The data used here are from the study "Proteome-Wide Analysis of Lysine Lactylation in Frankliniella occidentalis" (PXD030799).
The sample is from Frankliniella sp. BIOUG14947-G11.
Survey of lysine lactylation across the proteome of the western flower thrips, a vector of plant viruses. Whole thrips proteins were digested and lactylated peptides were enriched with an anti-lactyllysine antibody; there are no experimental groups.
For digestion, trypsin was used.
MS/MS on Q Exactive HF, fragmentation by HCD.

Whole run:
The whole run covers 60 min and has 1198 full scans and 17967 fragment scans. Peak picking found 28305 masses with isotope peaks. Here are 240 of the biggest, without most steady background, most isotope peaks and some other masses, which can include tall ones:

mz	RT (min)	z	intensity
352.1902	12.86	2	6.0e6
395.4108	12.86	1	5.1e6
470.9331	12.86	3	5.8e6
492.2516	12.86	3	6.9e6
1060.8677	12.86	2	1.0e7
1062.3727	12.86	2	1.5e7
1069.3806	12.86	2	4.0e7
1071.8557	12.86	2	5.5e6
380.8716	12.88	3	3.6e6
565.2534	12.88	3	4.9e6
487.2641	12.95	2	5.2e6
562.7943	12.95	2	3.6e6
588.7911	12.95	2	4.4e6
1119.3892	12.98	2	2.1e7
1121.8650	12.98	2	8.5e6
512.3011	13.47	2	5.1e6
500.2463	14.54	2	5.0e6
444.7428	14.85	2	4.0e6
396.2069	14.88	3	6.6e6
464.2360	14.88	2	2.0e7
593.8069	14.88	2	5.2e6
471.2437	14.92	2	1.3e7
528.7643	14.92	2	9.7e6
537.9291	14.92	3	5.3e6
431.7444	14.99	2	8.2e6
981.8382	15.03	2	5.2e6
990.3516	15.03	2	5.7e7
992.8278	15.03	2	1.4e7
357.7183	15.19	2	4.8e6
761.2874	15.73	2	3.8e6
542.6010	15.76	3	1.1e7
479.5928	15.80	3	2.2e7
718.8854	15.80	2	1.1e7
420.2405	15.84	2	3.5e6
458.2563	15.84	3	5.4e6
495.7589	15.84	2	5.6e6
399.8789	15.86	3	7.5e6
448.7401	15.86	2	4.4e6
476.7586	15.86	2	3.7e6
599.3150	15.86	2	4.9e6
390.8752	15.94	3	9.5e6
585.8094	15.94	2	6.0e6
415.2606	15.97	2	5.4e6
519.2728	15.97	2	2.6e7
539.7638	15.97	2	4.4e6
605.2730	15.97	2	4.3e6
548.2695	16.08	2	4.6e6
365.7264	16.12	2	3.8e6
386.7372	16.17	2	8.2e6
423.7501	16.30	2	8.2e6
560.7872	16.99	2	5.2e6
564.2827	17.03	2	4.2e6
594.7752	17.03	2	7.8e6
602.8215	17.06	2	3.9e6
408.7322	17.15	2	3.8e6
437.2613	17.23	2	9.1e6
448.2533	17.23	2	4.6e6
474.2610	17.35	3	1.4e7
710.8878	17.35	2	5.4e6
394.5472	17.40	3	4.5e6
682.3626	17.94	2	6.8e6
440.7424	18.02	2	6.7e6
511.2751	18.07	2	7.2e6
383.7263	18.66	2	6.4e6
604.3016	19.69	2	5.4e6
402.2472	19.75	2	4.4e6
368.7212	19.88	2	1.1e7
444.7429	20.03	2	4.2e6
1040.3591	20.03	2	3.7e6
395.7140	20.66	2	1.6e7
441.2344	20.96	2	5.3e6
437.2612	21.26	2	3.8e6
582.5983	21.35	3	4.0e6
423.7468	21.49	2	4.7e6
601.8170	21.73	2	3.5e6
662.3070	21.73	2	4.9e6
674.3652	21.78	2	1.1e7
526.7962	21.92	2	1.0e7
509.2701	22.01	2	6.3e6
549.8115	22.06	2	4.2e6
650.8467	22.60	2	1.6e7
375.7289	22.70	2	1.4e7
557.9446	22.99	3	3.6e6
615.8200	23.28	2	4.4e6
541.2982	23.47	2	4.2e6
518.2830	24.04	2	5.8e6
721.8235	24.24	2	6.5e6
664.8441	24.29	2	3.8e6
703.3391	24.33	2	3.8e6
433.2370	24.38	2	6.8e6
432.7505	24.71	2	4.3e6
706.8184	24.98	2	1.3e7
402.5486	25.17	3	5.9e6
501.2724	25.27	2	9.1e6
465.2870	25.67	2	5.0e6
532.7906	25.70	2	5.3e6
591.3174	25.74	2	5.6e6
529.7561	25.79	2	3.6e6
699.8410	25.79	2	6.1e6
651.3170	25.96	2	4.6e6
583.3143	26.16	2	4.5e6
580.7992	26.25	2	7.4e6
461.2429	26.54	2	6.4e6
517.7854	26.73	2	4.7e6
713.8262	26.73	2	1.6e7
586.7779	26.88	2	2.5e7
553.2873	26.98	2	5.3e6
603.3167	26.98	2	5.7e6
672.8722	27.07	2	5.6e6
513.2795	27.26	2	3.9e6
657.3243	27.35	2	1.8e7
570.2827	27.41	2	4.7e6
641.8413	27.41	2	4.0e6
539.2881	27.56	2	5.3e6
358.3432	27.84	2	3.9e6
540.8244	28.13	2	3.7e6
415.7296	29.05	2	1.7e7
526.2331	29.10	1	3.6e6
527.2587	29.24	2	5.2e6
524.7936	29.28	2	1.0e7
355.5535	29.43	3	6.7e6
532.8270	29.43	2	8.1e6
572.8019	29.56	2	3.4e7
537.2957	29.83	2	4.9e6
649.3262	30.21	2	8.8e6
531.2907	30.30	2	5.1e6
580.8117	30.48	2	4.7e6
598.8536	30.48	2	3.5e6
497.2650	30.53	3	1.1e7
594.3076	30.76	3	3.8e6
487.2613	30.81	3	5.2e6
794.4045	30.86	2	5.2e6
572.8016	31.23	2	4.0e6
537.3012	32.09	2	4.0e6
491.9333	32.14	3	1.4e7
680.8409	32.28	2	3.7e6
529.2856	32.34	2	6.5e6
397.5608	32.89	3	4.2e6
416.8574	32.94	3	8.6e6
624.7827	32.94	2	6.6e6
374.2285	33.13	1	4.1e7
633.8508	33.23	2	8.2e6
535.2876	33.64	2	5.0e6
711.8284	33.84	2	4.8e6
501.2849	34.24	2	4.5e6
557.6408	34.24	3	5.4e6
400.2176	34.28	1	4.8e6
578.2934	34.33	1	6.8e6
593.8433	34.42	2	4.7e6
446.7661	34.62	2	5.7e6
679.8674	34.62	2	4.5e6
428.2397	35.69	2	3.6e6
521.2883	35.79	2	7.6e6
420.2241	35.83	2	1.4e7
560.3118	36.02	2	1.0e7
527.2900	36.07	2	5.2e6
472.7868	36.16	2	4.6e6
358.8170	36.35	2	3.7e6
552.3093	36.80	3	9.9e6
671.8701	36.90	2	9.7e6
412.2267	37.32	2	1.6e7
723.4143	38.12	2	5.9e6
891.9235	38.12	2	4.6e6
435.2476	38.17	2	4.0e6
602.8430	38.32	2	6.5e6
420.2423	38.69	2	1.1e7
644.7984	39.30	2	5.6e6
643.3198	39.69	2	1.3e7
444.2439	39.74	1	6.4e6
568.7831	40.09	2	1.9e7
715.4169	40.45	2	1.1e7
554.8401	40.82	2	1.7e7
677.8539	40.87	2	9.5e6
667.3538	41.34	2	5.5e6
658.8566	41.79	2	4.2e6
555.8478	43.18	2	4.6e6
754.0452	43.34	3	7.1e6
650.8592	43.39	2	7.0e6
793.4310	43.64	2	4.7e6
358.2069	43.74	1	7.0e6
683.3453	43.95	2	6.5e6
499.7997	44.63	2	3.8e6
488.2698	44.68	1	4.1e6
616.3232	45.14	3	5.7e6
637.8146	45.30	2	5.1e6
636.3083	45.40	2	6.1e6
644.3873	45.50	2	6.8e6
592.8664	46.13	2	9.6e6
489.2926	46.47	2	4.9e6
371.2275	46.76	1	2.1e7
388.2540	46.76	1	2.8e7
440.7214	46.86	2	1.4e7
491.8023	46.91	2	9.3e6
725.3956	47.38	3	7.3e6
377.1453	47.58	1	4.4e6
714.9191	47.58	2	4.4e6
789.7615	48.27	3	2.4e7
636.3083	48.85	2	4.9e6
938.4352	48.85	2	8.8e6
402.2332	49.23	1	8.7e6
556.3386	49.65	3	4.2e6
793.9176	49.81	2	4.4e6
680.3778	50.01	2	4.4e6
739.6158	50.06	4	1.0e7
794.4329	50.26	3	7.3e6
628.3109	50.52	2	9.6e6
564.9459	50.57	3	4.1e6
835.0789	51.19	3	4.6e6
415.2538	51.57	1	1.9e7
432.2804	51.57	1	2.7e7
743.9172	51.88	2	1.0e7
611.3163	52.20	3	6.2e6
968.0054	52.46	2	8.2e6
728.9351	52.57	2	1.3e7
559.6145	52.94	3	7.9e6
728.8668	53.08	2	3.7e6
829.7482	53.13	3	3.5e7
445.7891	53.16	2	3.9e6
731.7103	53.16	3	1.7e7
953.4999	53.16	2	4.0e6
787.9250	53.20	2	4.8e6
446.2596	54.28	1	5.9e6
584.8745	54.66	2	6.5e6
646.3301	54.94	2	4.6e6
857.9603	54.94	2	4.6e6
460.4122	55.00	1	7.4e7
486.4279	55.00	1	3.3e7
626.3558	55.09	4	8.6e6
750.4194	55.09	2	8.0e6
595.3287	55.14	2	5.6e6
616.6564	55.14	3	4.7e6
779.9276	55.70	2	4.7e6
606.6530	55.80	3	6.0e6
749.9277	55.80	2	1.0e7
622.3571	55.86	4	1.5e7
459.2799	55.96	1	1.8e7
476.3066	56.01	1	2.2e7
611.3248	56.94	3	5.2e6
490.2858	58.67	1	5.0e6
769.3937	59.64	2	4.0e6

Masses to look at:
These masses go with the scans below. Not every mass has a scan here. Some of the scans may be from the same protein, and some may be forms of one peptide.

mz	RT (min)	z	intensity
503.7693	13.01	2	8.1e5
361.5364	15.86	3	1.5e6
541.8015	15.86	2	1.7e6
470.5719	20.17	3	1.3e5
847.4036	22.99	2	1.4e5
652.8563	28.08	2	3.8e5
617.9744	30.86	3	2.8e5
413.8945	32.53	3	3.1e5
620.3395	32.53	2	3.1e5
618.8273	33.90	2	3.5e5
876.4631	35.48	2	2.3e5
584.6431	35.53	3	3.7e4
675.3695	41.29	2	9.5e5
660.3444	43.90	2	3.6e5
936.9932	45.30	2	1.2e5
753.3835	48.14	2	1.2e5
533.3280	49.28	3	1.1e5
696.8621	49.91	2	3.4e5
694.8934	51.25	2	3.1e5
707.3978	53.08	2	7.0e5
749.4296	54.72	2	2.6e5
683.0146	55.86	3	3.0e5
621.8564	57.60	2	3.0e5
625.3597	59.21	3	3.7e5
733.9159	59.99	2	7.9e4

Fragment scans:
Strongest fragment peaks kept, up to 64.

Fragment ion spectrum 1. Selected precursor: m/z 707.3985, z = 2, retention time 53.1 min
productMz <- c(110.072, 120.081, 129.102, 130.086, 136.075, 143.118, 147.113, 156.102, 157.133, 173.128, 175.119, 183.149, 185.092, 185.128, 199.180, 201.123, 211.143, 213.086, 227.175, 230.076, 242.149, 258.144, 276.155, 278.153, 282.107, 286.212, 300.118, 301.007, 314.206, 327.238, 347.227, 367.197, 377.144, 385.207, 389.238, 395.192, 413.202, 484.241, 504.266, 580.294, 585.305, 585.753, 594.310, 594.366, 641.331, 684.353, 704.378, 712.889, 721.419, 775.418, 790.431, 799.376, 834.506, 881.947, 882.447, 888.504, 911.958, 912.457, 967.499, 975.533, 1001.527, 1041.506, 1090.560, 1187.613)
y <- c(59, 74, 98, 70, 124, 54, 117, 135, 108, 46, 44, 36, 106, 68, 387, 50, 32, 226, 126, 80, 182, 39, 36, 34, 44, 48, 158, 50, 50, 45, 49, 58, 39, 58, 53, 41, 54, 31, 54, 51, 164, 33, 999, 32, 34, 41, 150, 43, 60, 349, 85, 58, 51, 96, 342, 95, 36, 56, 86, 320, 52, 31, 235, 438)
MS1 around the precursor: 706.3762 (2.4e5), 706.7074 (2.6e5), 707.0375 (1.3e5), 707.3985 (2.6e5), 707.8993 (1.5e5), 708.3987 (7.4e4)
Proposed peptide: LLPDSIAK(+72.02)DIEK
Match confidence: 0.90
Other candidates: -
Source protein: Small ribosomal subunit protein eS1 (LOC113210575, A0A6J1SU74, Frankliniella occidentalis)
Annotation:
129.102,y1-H2O+
130.086,y1-NH3+
147.113,y1+
157.133,int. IA-CO
173.128,int. SI-CO
183.149,int. LP-CO
185.092,int. PD-CO
185.128,int. IA
199.180,a2+
201.123,int. SI
211.143,int. LP
213.086,int. PD
227.175,b2+
258.144,y2-H2O+
276.155,y2+
282.107,int. PDS-H2O
300.118,int. PDS
389.238,y3+
413.202,int. LPDS
484.241,int. PDSIA
504.266,y4+
585.305,y10-H2O++
594.310,y10++
684.353,int. PDSIAK(+72.02)
704.378,y5+
775.418,y6+
888.504,y7+
975.533,y8+
1090.560,y9+
1187.613,y10+

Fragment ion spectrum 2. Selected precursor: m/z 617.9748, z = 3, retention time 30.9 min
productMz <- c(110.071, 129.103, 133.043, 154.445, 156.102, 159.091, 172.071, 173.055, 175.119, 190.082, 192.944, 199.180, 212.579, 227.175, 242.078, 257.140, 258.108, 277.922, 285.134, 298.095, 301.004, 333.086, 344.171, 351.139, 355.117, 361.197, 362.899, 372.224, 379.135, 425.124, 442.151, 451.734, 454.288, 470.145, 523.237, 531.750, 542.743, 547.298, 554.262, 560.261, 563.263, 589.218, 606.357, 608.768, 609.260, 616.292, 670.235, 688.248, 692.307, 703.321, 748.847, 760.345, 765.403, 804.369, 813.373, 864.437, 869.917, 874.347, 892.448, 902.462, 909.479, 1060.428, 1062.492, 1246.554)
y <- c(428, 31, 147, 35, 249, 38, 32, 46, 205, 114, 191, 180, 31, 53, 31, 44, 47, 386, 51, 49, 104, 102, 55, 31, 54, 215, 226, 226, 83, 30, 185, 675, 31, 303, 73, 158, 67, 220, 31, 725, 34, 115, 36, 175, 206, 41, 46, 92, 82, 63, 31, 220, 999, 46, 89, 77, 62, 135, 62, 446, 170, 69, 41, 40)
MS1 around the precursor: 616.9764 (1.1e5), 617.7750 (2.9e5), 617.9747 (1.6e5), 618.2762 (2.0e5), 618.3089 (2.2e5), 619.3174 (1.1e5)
Proposed peptide: LLELHGDGGK(+72.02)GSDEPGAK
Match confidence: 0.75
Other candidates: -
Source protein: Small ribosomal subunit protein eS1 (LOC113210575, A0A6J1SU74, Frankliniella occidentalis), if the peptide is right
Annotation:
110.071,immonium H
129.103,y1-H2O+
199.180,a2+
227.175,b2+
372.224,y4+
606.357,b5+
616.292,y6+
692.307,y14++
703.321,y7+
748.847,y15++
760.345,y8+
804.369,y16-H2O++
813.373,y16++
869.917,y17++
892.448,b9+
1246.554,y13+

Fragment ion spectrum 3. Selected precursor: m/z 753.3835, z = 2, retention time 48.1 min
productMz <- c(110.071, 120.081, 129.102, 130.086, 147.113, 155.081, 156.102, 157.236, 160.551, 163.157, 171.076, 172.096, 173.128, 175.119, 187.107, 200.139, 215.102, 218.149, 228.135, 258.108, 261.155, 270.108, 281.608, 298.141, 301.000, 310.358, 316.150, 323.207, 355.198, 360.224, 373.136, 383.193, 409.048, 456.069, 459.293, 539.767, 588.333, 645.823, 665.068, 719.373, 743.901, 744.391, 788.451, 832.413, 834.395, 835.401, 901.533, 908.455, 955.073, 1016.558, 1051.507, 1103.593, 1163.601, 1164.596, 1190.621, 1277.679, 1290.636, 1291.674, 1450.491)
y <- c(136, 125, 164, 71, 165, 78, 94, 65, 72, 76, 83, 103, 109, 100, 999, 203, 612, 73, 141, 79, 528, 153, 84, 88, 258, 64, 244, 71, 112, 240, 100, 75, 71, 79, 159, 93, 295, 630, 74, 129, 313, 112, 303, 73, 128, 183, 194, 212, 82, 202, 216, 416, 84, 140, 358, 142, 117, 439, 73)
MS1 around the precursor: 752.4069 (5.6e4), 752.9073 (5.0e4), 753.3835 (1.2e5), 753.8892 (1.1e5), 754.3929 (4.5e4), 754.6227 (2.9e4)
Proposed peptide: DVTSSDLK(+72.02)EVVNK
Match confidence: 0.90
Other candidates: -
Source protein: Small ribosomal subunit protein eS1 (LOC113210575, A0A6J1SU74, Frankliniella occidentalis)
Annotation:
129.102,y1-H2O+
130.086,y1-NH3+
147.113,y1+
187.107,a2+
215.102,b2+
261.155,y2+
298.141,b3-H2O+
316.150,b3+
360.224,y3+
459.293,y4+
588.333,y5+
788.451,y6+
901.533,y7+
1016.558,y8+
1103.593,y9+
1190.621,y10+
1291.674,y11+

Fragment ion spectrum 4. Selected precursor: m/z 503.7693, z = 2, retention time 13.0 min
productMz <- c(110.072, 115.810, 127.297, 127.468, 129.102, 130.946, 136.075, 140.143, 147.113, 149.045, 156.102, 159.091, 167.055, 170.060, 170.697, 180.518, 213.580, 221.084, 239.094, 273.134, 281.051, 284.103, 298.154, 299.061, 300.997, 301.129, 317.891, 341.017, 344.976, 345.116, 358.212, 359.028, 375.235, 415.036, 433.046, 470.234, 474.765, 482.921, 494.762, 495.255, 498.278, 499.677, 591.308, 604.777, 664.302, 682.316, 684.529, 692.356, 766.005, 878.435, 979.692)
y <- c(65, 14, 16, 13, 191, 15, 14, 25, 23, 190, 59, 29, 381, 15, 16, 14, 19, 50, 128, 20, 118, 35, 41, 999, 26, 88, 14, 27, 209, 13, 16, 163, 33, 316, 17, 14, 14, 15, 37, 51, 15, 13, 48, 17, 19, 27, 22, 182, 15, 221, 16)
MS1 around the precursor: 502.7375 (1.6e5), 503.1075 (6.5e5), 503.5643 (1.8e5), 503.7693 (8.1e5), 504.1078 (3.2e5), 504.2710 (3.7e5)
Proposed peptide: KWTSEK(+72.02)R
Match confidence: 0.90
Other candidates: -
Source protein: 2-oxoglutarate dehydrogenase complex component E1 (LOC113217677, A0A6J1TRZ1, Frankliniella occidentalis)
Annotation:
159.091,immonium W
298.154,b2-NH3+
358.212,y2-NH3+
375.235,y2+
494.762,precursor-H2O++
495.255,precursor-NH3++
591.308,y4+
692.356,y5+
878.435,y6+

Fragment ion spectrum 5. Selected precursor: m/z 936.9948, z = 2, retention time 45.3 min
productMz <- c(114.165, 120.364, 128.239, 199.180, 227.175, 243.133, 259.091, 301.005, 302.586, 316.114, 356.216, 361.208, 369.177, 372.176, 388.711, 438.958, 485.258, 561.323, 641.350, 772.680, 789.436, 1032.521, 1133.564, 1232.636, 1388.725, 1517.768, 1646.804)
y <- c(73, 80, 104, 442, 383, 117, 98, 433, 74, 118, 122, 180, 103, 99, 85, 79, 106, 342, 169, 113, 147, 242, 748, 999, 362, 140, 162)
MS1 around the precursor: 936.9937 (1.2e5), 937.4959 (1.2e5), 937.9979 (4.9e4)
Proposed peptide: LIEEGVVTNEEVK(+72.02)DVK
Match confidence: 0.90
Other candidates: -
Source protein: 2-oxoglutarate dehydrogenase complex component E1 (LOC113217677, A0A6J1TRZ1, Frankliniella occidentalis)
Annotation:
199.180,a2+
227.175,b2+
243.133,int. IE
259.091,int. EE
316.114,int. EEG
356.216,b3+
361.208,y3+
372.176,int. IEE
485.258,b4+
561.323,y4+
641.350,b6+
789.436,y6+
1032.521,y8+
1133.564,y9+
1232.636,y10+
1388.725,y12+
1517.768,y13+
1646.804,y14+

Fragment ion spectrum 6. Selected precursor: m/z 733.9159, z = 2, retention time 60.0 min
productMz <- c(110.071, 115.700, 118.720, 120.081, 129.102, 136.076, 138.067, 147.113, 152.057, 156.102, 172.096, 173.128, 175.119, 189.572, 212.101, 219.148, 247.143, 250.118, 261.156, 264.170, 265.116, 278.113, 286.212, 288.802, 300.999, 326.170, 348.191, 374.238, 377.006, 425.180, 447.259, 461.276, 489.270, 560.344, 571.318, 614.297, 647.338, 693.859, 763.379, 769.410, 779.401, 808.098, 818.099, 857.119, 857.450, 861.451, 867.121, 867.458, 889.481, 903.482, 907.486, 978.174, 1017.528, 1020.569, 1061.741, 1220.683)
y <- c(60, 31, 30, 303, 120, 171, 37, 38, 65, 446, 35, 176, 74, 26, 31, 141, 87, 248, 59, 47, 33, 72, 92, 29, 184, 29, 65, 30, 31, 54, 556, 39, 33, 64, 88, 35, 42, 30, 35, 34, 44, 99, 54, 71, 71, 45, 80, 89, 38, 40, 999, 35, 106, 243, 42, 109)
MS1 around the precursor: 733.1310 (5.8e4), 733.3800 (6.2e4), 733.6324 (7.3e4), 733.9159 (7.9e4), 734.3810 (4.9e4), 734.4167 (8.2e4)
Proposed peptide: VFK(+72.02)LPSTTFIGGK
Match confidence: 0.90
Other candidates: -
Source protein: 2-oxoglutarate dehydrogenase complex component E1 (LOC113217677, A0A6J1TRZ1, Frankliniella occidentalis)
Annotation:
120.081,immonium F
129.102,y1-H2O+
147.113,y1+
219.148,a2+
247.143,b2+
261.156,y3+
348.191,int. FK(+72.02)
374.238,y4+
447.259,b3+
461.276,int. FK(+72.02)L
560.344,b4+
647.338,int. PSTTFI
889.481,y9-H2O+
907.486,y9+
1020.569,y10+
1220.683,y11+

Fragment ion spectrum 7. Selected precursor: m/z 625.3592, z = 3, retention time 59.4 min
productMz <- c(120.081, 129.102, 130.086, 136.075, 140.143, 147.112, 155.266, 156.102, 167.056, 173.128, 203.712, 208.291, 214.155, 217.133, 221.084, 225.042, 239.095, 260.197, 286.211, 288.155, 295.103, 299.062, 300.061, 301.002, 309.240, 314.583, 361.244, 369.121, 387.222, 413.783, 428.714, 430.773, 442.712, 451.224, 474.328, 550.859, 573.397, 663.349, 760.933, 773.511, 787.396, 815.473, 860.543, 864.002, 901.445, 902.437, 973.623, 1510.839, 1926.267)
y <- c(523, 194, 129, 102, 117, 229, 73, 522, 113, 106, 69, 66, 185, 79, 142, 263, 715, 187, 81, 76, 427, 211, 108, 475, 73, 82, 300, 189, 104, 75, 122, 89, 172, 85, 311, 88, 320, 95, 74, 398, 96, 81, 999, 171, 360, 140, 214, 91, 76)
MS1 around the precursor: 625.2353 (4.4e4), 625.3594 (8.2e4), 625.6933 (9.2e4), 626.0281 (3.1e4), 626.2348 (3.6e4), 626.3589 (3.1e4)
Proposed peptide: FPLKDDANLSK(+72.02)VLTLK
Match confidence: 0.90
Other candidates: -
Source protein: ATP synthase subunit d, mitochondrial (LOC113202696, A0A6J1RVI9, Frankliniella occidentalis)
Annotation:
120.081,immonium F
129.102,y1-H2O+
130.086,y1-NH3+
147.112,y1+
217.133,a2+
260.197,y2+
288.155,int. SK(+72.02)
361.244,y3+
387.222,int. SK(+72.02)V
430.773,y7++
442.712,b8-NH3++
451.224,b8++
474.328,y4+
573.397,y5+
773.511,y6+
787.396,b7+
815.473,y14++
860.543,y7+
864.002,y15++
901.445,b8+
973.623,y8+

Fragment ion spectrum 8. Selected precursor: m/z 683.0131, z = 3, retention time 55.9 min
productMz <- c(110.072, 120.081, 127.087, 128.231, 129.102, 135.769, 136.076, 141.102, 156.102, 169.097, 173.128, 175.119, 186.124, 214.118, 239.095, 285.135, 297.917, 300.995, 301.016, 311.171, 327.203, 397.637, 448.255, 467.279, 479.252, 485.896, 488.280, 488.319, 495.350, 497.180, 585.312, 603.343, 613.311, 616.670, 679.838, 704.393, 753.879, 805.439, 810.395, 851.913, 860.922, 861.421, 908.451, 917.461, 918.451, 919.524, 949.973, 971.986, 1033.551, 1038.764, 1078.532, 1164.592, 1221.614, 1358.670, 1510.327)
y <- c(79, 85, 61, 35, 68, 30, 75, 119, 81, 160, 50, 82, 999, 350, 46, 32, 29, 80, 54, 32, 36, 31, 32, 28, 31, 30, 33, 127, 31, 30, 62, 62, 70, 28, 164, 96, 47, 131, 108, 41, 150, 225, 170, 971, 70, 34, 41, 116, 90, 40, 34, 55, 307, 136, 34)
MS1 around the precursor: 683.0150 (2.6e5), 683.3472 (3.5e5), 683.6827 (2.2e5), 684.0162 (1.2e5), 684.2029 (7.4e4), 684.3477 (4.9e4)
Proposed peptide: NVLTNFHGMDLTTDK(+72.02)LR
Match confidence: 0.90
Other candidates: -
Source protein: Small ribosomal subunit protein eS1 (LOC113210575, A0A6J1SU74, Frankliniella occidentalis)
Annotation:
110.072,immonium H
120.081,immonium F
175.119,y1+
186.124,a2+
214.118,b2+
285.135,int. FH
327.203,b3+
488.319,y3+
603.343,y4+
679.838,y11++
704.393,y5+
805.439,y6+
810.395,y13++
851.913,y14-H2O++
860.922,y14++
861.421,y14++ isotope
908.451,y15-H2O++
917.461,y15++
1033.551,y8+
1164.592,y9+
1221.614,y10+
1358.670,y11+

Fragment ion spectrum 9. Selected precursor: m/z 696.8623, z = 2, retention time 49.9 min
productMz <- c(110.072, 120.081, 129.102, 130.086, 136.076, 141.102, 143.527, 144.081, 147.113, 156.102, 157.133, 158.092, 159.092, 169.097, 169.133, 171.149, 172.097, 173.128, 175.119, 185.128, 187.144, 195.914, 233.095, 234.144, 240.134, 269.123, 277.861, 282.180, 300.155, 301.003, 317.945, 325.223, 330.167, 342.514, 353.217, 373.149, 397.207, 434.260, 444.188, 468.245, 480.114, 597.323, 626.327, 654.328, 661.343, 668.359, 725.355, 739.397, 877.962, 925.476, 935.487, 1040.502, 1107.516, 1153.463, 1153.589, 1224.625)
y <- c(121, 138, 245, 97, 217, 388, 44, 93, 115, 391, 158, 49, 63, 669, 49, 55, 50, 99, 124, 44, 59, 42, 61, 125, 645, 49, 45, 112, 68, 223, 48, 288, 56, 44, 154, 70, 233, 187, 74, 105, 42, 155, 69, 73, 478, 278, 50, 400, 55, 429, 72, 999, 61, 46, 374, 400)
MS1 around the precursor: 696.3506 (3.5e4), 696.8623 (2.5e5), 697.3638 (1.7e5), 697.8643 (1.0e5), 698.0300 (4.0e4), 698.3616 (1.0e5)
Proposed peptide: APAIDWAAYK(+72.02)SK
Match confidence: 0.90
Other candidates: -
Source protein: ATP synthase subunit d, mitochondrial (LOC113202696, A0A6J1RVI9, Frankliniella occidentalis)
Annotation:
129.102,y1-H2O+
130.086,y1-NH3+
136.076,immonium Y
141.102,a2+
147.113,y1+
157.133,int. AI-CO
159.092,immonium W
169.097,b2+
185.128,int. AI
234.144,y2+
240.134,b3+
282.180,int. PAI
300.155,int. AID
325.223,a4+
353.217,b4+
373.149,int. DWA
397.207,int. PAID
434.260,y3+
444.188,int. DWAA
468.245,b5+
597.323,y4+
626.327,a6+
654.328,b6+
661.343,y11++
668.359,y5+
725.355,b7+
739.397,y6+
925.476,y7+
1040.502,y8+
1153.589,y9+
1224.625,y10+

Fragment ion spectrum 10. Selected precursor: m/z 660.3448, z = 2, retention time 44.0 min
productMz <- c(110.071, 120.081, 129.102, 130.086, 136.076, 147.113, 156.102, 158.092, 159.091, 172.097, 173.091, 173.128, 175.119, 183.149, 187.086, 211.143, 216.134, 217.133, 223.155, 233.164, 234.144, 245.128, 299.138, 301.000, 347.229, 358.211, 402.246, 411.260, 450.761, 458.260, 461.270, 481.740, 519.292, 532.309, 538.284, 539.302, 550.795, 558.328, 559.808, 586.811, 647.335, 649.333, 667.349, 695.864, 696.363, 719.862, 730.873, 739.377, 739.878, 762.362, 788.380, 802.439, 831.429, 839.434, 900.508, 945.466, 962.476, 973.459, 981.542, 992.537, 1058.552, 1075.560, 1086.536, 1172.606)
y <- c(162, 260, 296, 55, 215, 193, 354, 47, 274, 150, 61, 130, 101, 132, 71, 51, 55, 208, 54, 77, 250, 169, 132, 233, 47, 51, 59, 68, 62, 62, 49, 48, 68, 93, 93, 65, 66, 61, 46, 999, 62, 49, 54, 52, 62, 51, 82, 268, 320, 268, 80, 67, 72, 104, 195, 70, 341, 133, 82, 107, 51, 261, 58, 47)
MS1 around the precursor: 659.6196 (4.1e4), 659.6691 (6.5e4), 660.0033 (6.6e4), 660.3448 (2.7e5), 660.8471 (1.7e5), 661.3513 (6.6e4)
Against scan 7, this peptide measures about 554.38 Da lighter. The peaks in common include that scan's y1+. Shifted by that mass, divided by the ion's charge: that scan's y14++ to 538.284 (y9++ here), y15++ to 586.811 (y10++ here).
Proposed peptide: FPLK(+72.02)DDANLSK
Match confidence: 0.90
Other candidates: -
Source protein: ATP synthase subunit d, mitochondrial (LOC113202696, A0A6J1RVI9, Frankliniella occidentalis)
Annotation:
120.081,immonium F
129.102,y1-H2O+
130.086,y1-NH3+
147.113,y1+
183.149,int. PL-CO
211.143,int. PL
216.134,y2-H2O+
217.133,a2+
234.144,y2+
245.128,b2+
347.229,y3+
358.211,b3+
411.260,int. PLK(+72.02)
461.270,y4+
481.740,y8++
532.309,y5+
538.284,y9++
558.328,b4+
586.811,y10++
647.335,y6+
762.362,y7+
788.380,b6+
945.466,a8+
962.476,y8+
973.459,b8+
1058.552,a9+
1075.560,y9+
1086.536,b9+
1172.606,y10+

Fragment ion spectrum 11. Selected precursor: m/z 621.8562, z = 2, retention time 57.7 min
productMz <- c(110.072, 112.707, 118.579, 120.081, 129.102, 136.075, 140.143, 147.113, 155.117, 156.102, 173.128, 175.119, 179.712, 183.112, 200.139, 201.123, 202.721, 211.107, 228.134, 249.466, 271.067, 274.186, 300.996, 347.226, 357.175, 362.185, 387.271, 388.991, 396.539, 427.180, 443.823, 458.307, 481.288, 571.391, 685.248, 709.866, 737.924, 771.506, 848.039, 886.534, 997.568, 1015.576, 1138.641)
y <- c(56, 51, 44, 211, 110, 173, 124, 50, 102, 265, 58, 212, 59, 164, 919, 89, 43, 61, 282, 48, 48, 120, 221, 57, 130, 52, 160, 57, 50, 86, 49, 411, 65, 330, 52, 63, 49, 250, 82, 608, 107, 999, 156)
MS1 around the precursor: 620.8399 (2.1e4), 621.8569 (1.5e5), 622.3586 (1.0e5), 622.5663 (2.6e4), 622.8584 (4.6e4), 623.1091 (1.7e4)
Proposed peptide: NLEDK(+72.02)IALVR
Match confidence: 0.90
Other candidates: -
Source protein: 2-oxoglutarate dehydrogenase complex component E1 (LOC113217677, A0A6J1TRZ1, Frankliniella occidentalis)
Annotation:
175.119,y1+
200.139,a2+
211.107,b2-NH3+
228.134,b2+
274.186,y2+
357.175,b3+
387.271,y3+
458.307,y4+
571.391,y5+
771.506,y6+
886.534,y7+
997.568,y8-H2O+
1015.576,y8+

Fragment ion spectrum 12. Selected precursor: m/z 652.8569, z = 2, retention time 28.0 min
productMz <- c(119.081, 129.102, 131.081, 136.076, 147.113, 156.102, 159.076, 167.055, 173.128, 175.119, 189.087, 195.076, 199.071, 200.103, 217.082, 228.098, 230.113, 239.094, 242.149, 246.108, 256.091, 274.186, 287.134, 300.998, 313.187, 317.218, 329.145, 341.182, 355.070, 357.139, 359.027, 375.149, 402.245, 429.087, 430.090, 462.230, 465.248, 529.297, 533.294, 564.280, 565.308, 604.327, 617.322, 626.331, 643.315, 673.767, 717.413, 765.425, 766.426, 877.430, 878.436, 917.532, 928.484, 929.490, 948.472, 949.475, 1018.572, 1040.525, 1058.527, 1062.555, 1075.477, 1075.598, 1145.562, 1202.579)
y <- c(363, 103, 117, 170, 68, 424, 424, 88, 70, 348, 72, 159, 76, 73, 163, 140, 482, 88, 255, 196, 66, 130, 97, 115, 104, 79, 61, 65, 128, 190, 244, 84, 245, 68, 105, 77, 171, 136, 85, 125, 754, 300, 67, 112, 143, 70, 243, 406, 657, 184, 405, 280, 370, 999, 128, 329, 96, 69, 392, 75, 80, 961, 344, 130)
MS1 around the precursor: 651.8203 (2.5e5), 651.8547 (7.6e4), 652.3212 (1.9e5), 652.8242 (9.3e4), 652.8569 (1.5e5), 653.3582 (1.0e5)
Proposed peptide: TQGTK(+72.02)IASEGLK
Match confidence: 0.90
Other candidates: -
Source protein: Small ribosomal subunit protein eS1 (LOC113210575, A0A6J1SU74, Frankliniella occidentalis)
Annotation:
129.102,y1-H2O+
147.113,y1+
230.113,b2+
287.134,b3+
317.218,y3+
529.297,y10-H2O++
533.294,y5+
604.327,y6+
717.413,y7+
917.532,y8+
1018.572,y9+
1075.598,y10+

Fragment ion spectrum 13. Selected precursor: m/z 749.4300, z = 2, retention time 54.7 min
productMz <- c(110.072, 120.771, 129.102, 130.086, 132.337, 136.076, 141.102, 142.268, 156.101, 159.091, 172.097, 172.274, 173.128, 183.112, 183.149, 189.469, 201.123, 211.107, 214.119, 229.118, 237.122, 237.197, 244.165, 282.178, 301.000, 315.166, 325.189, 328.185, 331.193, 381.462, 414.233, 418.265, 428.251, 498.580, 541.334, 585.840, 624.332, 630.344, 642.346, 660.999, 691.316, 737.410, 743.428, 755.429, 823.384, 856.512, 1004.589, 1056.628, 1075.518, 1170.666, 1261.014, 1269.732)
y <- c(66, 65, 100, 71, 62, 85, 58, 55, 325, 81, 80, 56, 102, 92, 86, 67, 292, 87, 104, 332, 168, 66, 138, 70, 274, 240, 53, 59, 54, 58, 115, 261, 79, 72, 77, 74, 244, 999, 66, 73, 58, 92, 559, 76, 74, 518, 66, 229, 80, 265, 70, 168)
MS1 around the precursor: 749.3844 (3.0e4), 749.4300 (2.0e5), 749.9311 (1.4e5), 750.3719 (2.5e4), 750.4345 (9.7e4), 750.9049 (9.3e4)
Proposed peptide: EVVNK(+72.02)LLPDSIAK
Match confidence: 0.90
Other candidates: -
Source protein: Small ribosomal subunit protein eS1 (LOC113210575, A0A6J1SU74, Frankliniella occidentalis)
Annotation:
129.102,y1-H2O+
130.086,y1-NH3+
201.123,a2+
211.107,b2-H2O+
214.119,int. VN
229.118,b2+
315.166,int. NK(+72.02)
328.185,b3+
414.233,int. VNK(+72.02)
418.265,y4+
428.251,int. NK(+72.02)L
541.334,int. NK(+72.02)LL
585.840,y10++
624.332,b5-H2O+
630.344,y6+
642.346,b5+
737.410,b6-H2O+
743.428,y7+
755.429,b6+
856.512,y8+
1056.628,y9+
1170.666,y10+
1269.732,y11+

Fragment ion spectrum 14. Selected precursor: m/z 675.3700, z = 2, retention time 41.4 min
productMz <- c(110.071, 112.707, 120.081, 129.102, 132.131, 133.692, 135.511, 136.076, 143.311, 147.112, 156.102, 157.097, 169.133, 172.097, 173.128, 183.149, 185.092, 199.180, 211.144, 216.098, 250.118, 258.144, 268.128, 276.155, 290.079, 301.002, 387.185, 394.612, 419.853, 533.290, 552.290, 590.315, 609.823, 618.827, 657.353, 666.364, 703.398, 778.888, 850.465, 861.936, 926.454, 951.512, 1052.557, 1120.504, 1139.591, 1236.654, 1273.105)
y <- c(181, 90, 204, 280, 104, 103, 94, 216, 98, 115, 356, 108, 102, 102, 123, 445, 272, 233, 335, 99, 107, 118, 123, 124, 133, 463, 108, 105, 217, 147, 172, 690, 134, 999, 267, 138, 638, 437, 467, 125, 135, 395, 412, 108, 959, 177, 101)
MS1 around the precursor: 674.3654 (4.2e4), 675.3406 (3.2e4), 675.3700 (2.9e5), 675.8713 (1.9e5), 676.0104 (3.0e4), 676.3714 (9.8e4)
Proposed peptide: LPSTTFIGGK(+72.02)EK
Match confidence: 0.90
Other candidates: -
Source protein: 2-oxoglutarate dehydrogenase complex component E1 (LOC113217677, A0A6J1TRZ1, Frankliniella occidentalis)
Annotation:
120.081,immonium F
129.102,y1-H2O+
147.112,y1+
157.097,int. PS-CO
183.149,a2+
185.092,int. PS
211.144,b2+
258.144,y2-H2O+
276.155,y2+
387.185,int. GK(+72.02)E
533.290,y4+
590.315,y5+
609.823,y11-H2O++
618.827,y11++
666.364,precursor-H2O++
703.398,y6+
850.465,y7+
951.512,y8+
1052.557,y9+
1139.591,y10+
1236.654,y11+

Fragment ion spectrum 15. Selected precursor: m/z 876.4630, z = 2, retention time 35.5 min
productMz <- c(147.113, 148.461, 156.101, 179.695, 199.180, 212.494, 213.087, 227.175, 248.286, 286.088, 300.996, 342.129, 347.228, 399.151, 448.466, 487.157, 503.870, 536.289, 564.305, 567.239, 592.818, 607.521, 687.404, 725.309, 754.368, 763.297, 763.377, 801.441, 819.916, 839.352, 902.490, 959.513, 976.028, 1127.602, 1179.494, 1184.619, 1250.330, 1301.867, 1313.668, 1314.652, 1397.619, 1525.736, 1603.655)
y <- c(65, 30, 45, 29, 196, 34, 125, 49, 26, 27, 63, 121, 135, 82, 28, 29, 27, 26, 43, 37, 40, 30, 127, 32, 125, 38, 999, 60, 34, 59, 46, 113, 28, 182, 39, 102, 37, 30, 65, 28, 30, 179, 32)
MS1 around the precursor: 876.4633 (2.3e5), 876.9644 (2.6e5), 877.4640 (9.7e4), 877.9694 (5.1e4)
Proposed peptide: IIPDEGPAGTNPSGVK(+72.02)K
Match confidence: 0.85
Other candidates: -
Source protein: 2-oxoglutarate dehydrogenase complex component E1 (LOC113217677, A0A6J1TRZ1, Frankliniella occidentalis)
Annotation:
147.113,y1+
199.180,a2+
213.087,int. PD
227.175,b2+
342.129,int. PDE
347.228,y2+
399.151,int. PDEG
564.305,y11++
567.239,int. PDEGPA
592.818,y12++
687.404,y6+
754.368,y15-H2O++
763.377,y15++
801.441,y7+
819.916,y16++
902.490,y8+
959.513,y9+
1127.602,y11+
1184.619,y12+
1313.668,y13+
1525.736,y15+

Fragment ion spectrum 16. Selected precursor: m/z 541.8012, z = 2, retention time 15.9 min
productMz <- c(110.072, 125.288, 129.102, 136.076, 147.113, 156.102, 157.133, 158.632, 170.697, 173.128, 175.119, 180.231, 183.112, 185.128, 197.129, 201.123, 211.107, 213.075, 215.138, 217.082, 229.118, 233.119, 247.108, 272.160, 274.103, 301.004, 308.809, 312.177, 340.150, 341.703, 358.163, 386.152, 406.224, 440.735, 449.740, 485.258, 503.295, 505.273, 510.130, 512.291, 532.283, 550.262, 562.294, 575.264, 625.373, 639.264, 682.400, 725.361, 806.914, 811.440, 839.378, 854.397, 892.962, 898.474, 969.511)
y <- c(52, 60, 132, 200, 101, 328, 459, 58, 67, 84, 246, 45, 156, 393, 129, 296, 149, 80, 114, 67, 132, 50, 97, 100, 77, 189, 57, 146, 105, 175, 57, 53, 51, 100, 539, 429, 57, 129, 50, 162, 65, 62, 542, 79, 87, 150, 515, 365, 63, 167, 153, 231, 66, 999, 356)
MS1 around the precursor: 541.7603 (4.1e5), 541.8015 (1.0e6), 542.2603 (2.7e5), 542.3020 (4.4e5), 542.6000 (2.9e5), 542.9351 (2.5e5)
Proposed peptide: IASEGLK(+72.02)HR
Match confidence: 0.90
Other candidates: -
Source protein: Small ribosomal subunit protein eS1 (LOC113210575, A0A6J1SU74, Frankliniella occidentalis)
Annotation:
110.072,immonium H
157.133,a2+
175.119,y1+
185.128,b2+
217.082,int. SE
272.160,b3+
274.103,int. SEG
312.177,y2+
341.703,y5++
406.224,y6++
440.735,y7-H2O++
449.740,y7++
485.258,y8++
512.291,y3+
625.373,y4+
682.400,y5+
811.440,y6+
898.474,y7+
969.511,y8+

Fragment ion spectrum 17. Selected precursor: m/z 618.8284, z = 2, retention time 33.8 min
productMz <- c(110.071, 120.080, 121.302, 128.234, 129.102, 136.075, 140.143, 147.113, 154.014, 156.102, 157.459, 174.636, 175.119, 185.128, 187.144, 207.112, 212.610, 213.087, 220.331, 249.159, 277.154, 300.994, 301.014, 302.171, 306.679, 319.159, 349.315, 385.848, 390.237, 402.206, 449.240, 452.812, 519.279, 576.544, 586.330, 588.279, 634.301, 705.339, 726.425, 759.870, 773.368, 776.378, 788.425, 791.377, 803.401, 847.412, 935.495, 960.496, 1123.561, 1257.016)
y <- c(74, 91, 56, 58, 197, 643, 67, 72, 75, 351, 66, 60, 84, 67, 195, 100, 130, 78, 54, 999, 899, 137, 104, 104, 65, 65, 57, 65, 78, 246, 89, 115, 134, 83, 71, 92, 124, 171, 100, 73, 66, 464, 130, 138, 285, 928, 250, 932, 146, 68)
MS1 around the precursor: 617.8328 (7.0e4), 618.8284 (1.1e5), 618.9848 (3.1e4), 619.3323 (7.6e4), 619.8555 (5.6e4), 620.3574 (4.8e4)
Proposed peptide: IYIAAADK(+72.02)GDK
Match confidence: 0.90
Other candidates: -
Source protein: ATP synthase subunit d, mitochondrial (LOC113202696, A0A6J1RVI9, Frankliniella occidentalis)
Annotation:
129.102,y1-H2O+
136.075,immonium Y
147.113,y1+
185.128,int. IA
249.159,a2+
277.154,b2+
319.159,y3+
390.237,b3+
519.279,y4+
634.301,y5+
705.339,y6+
776.378,y7+
847.412,y8+
960.496,y9+
1123.561,y10+

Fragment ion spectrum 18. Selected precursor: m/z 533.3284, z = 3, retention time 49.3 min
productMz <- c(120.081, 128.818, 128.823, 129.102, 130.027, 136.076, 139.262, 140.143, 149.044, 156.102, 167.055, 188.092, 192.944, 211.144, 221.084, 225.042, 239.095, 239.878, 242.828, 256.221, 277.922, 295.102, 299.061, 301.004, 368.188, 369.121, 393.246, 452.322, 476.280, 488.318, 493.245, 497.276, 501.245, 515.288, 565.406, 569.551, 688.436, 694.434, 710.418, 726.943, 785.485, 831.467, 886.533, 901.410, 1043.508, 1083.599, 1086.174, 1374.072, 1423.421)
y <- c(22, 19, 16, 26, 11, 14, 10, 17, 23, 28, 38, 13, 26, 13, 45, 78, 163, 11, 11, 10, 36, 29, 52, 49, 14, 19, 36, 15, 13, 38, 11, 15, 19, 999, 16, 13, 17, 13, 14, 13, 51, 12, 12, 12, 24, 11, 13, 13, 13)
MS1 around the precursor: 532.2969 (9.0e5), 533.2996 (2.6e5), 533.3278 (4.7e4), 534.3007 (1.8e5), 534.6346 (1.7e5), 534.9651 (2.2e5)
Proposed peptide: KPLILM(+15.99)TPK(+72.02)SLLR
Match confidence: 0.40
Other candidates: -
Source protein: 2-oxoglutarate dehydrogenase complex component E1 (LOC113217677, A0A6J1TRZ1, Frankliniella occidentalis), if the peptide is right
Annotation:
393.246,y6++
452.322,b4+
488.318,y4+
565.406,b5+
688.436,y5+
694.434,b6-H2O+
785.485,y6+
886.533,y7+

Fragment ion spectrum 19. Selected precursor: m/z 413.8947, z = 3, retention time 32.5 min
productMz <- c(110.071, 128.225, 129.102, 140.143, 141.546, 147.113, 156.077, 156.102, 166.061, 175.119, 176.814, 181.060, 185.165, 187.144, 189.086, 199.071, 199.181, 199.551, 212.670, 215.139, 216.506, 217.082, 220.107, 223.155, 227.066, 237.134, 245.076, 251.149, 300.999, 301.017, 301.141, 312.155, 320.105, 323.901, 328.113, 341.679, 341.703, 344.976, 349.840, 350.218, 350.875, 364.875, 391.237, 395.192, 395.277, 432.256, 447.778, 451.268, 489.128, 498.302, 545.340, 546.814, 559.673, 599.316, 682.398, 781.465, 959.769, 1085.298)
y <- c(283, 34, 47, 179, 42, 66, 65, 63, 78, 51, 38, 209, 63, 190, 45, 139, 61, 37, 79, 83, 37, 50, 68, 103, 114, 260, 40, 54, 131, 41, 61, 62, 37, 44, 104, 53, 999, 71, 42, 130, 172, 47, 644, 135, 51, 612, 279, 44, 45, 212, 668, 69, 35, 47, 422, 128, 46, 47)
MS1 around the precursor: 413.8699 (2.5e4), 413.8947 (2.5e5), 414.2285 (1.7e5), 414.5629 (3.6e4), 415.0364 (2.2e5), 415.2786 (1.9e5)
Proposed peptide: EDTLVHIGK(+72.02)R
Match confidence: 0.85
Other candidates: -
Source protein: 2-oxoglutarate dehydrogenase complex component E1 (LOC113217677, A0A6J1TRZ1, Frankliniella occidentalis)
Annotation:
110.071,immonium H
175.119,y1+
187.144,int. TL-CO
215.139,int. TL
217.082,a2+
223.155,int. HI-CO
227.066,b2-H2O+
237.134,int. VH
245.076,b2+
251.149,int. HI
328.113,b3-H2O+
341.703,y5++
350.218,int. LVH
391.237,y6++
432.256,y3+
447.778,y7++
451.268,int. TLVH
498.302,y8++
545.340,y4+
546.814,y9-H2O++
682.398,y5+
781.465,y6+

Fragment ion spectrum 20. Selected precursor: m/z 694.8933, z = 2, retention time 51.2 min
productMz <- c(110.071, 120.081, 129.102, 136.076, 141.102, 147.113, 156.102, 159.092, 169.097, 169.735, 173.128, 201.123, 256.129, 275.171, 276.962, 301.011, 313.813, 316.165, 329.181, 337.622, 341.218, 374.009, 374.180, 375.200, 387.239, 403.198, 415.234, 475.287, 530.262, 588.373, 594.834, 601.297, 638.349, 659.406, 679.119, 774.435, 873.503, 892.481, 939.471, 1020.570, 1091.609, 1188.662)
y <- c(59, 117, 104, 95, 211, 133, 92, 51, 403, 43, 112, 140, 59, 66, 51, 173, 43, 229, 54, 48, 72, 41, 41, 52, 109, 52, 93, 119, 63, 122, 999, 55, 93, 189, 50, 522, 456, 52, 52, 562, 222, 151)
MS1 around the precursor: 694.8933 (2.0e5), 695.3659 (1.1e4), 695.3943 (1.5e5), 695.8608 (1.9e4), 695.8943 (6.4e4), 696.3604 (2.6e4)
Proposed peptide: ISPAFVDAIK(+72.02)QK
Match confidence: 0.45
Other candidates: LSPAFVDAIK(+72.02)QK 0.40
Source protein: ATP synthase subunit d, mitochondrial (LOC113202696, A0A6J1RVI9, Frankliniella occidentalis)
Annotation (first sequence):
120.081,immonium F
129.102,y1-H2O+
141.102,int. PA-CO
147.113,y1+
169.097,int. PA
173.128,a2+
201.123,b2+
256.129,int. SPA
275.171,y2+
316.165,int. PAF
329.181,int. K(+72.02)Q
403.198,int. SPAF
415.234,int. PAFV
475.287,y3+
530.262,int. PAFVD
588.373,y4+
594.834,y10++
601.297,int. PAFVDA
638.349,y11++
659.406,y5+
774.435,y6+
873.503,y7+
1020.570,y8+
1091.609,y9+
1188.662,y10+

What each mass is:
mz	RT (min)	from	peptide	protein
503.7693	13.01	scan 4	KWTSEK(+72.02)R	2-oxoglutarate dehydrogenase complex component E1 (A0A6J1TRZ1)
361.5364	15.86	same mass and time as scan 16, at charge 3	IASEGLK(+72.02)HR	Small ribosomal subunit protein eS1 (A0A6J1SU74)
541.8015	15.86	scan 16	IASEGLK(+72.02)HR	Small ribosomal subunit protein eS1 (A0A6J1SU74)
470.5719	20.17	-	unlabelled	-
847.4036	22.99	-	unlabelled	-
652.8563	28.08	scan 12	TQGTK(+72.02)IASEGLK	Small ribosomal subunit protein eS1 (A0A6J1SU74)
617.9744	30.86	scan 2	LLELHGDGGK(+72.02)GSDEPGAK (uncertain)	Small ribosomal subunit protein eS1 (A0A6J1SU74), if the peptide is right
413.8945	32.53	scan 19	EDTLVHIGK(+72.02)R	2-oxoglutarate dehydrogenase complex component E1 (A0A6J1TRZ1)
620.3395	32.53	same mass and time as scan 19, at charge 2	EDTLVHIGK(+72.02)R	2-oxoglutarate dehydrogenase complex component E1 (A0A6J1TRZ1)
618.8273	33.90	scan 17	IYIAAADK(+72.02)GDK	ATP synthase subunit d, mitochondrial (A0A6J1RVI9)
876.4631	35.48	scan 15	IIPDEGPAGTNPSGVK(+72.02)K	2-oxoglutarate dehydrogenase complex component E1 (A0A6J1TRZ1)
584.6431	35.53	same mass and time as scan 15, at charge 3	IIPDEGPAGTNPSGVK(+72.02)K	2-oxoglutarate dehydrogenase complex component E1 (A0A6J1TRZ1)
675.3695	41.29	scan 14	LPSTTFIGGK(+72.02)EK	2-oxoglutarate dehydrogenase complex component E1 (A0A6J1TRZ1)
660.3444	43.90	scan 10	FPLK(+72.02)DDANLSK	ATP synthase subunit d, mitochondrial (A0A6J1RVI9)
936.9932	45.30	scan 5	LIEEGVVTNEEVK(+72.02)DVK	2-oxoglutarate dehydrogenase complex component E1 (A0A6J1TRZ1)
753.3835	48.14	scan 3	DVTSSDLK(+72.02)EVVNK	Small ribosomal subunit protein eS1 (A0A6J1SU74)
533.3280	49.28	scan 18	KPLILM(+15.99)TPK(+72.02)SLLR (only a guess)	2-oxoglutarate dehydrogenase complex component E1 (A0A6J1TRZ1), if the peptide is right
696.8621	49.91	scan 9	APAIDWAAYK(+72.02)SK	ATP synthase subunit d, mitochondrial (A0A6J1RVI9)
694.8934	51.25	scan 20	ISPAFVDAIK(+72.02)QK (I or L uncertain)	ATP synthase subunit d, mitochondrial (A0A6J1RVI9)
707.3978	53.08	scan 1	LLPDSIAK(+72.02)DIEK	Small ribosomal subunit protein eS1 (A0A6J1SU74)
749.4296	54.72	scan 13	EVVNK(+72.02)LLPDSIAK	Small ribosomal subunit protein eS1 (A0A6J1SU74)
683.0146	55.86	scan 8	NVLTNFHGMDLTTDK(+72.02)LR	Small ribosomal subunit protein eS1 (A0A6J1SU74)
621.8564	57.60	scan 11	NLEDK(+72.02)IALVR	2-oxoglutarate dehydrogenase complex component E1 (A0A6J1TRZ1)
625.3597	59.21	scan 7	FPLKDDANLSK(+72.02)VLTLK	ATP synthase subunit d, mitochondrial (A0A6J1RVI9)
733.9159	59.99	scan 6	VFK(+72.02)LPSTTFIGGK	2-oxoglutarate dehydrogenase complex component E1 (A0A6J1TRZ1)

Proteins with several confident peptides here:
- Scans 1, 3, 8, 12, 13 and 16: 6 peptides of Small ribosomal subunit protein eS1 (LOC113210575, A0A6J1SU74, Frankliniella occidentalis). These scans cover residues 52-65, 98-114 and 179-203 of its 264 residues. Scan 2 may belong here too.
- Scans 4, 5, 6, 11, 14, 15 and 19: 7 peptides of 2-oxoglutarate dehydrogenase complex component E1 (LOC113217677, A0A6J1TRZ1, Frankliniella occidentalis). These scans cover residues 195-209, 281-287, 553-568, 617-626, 891-907 and 927-936 of its 1083 residues. Scan 18 may belong here too.
- Scans 7, 9, 10, 17 and 20: 5 peptides of ATP synthase subunit d, mitochondrial (LOC113202696, A0A6J1RVI9, Frankliniella occidentalis). These scans cover residues 20-35, 52-75 and 168-178 of its 185 residues.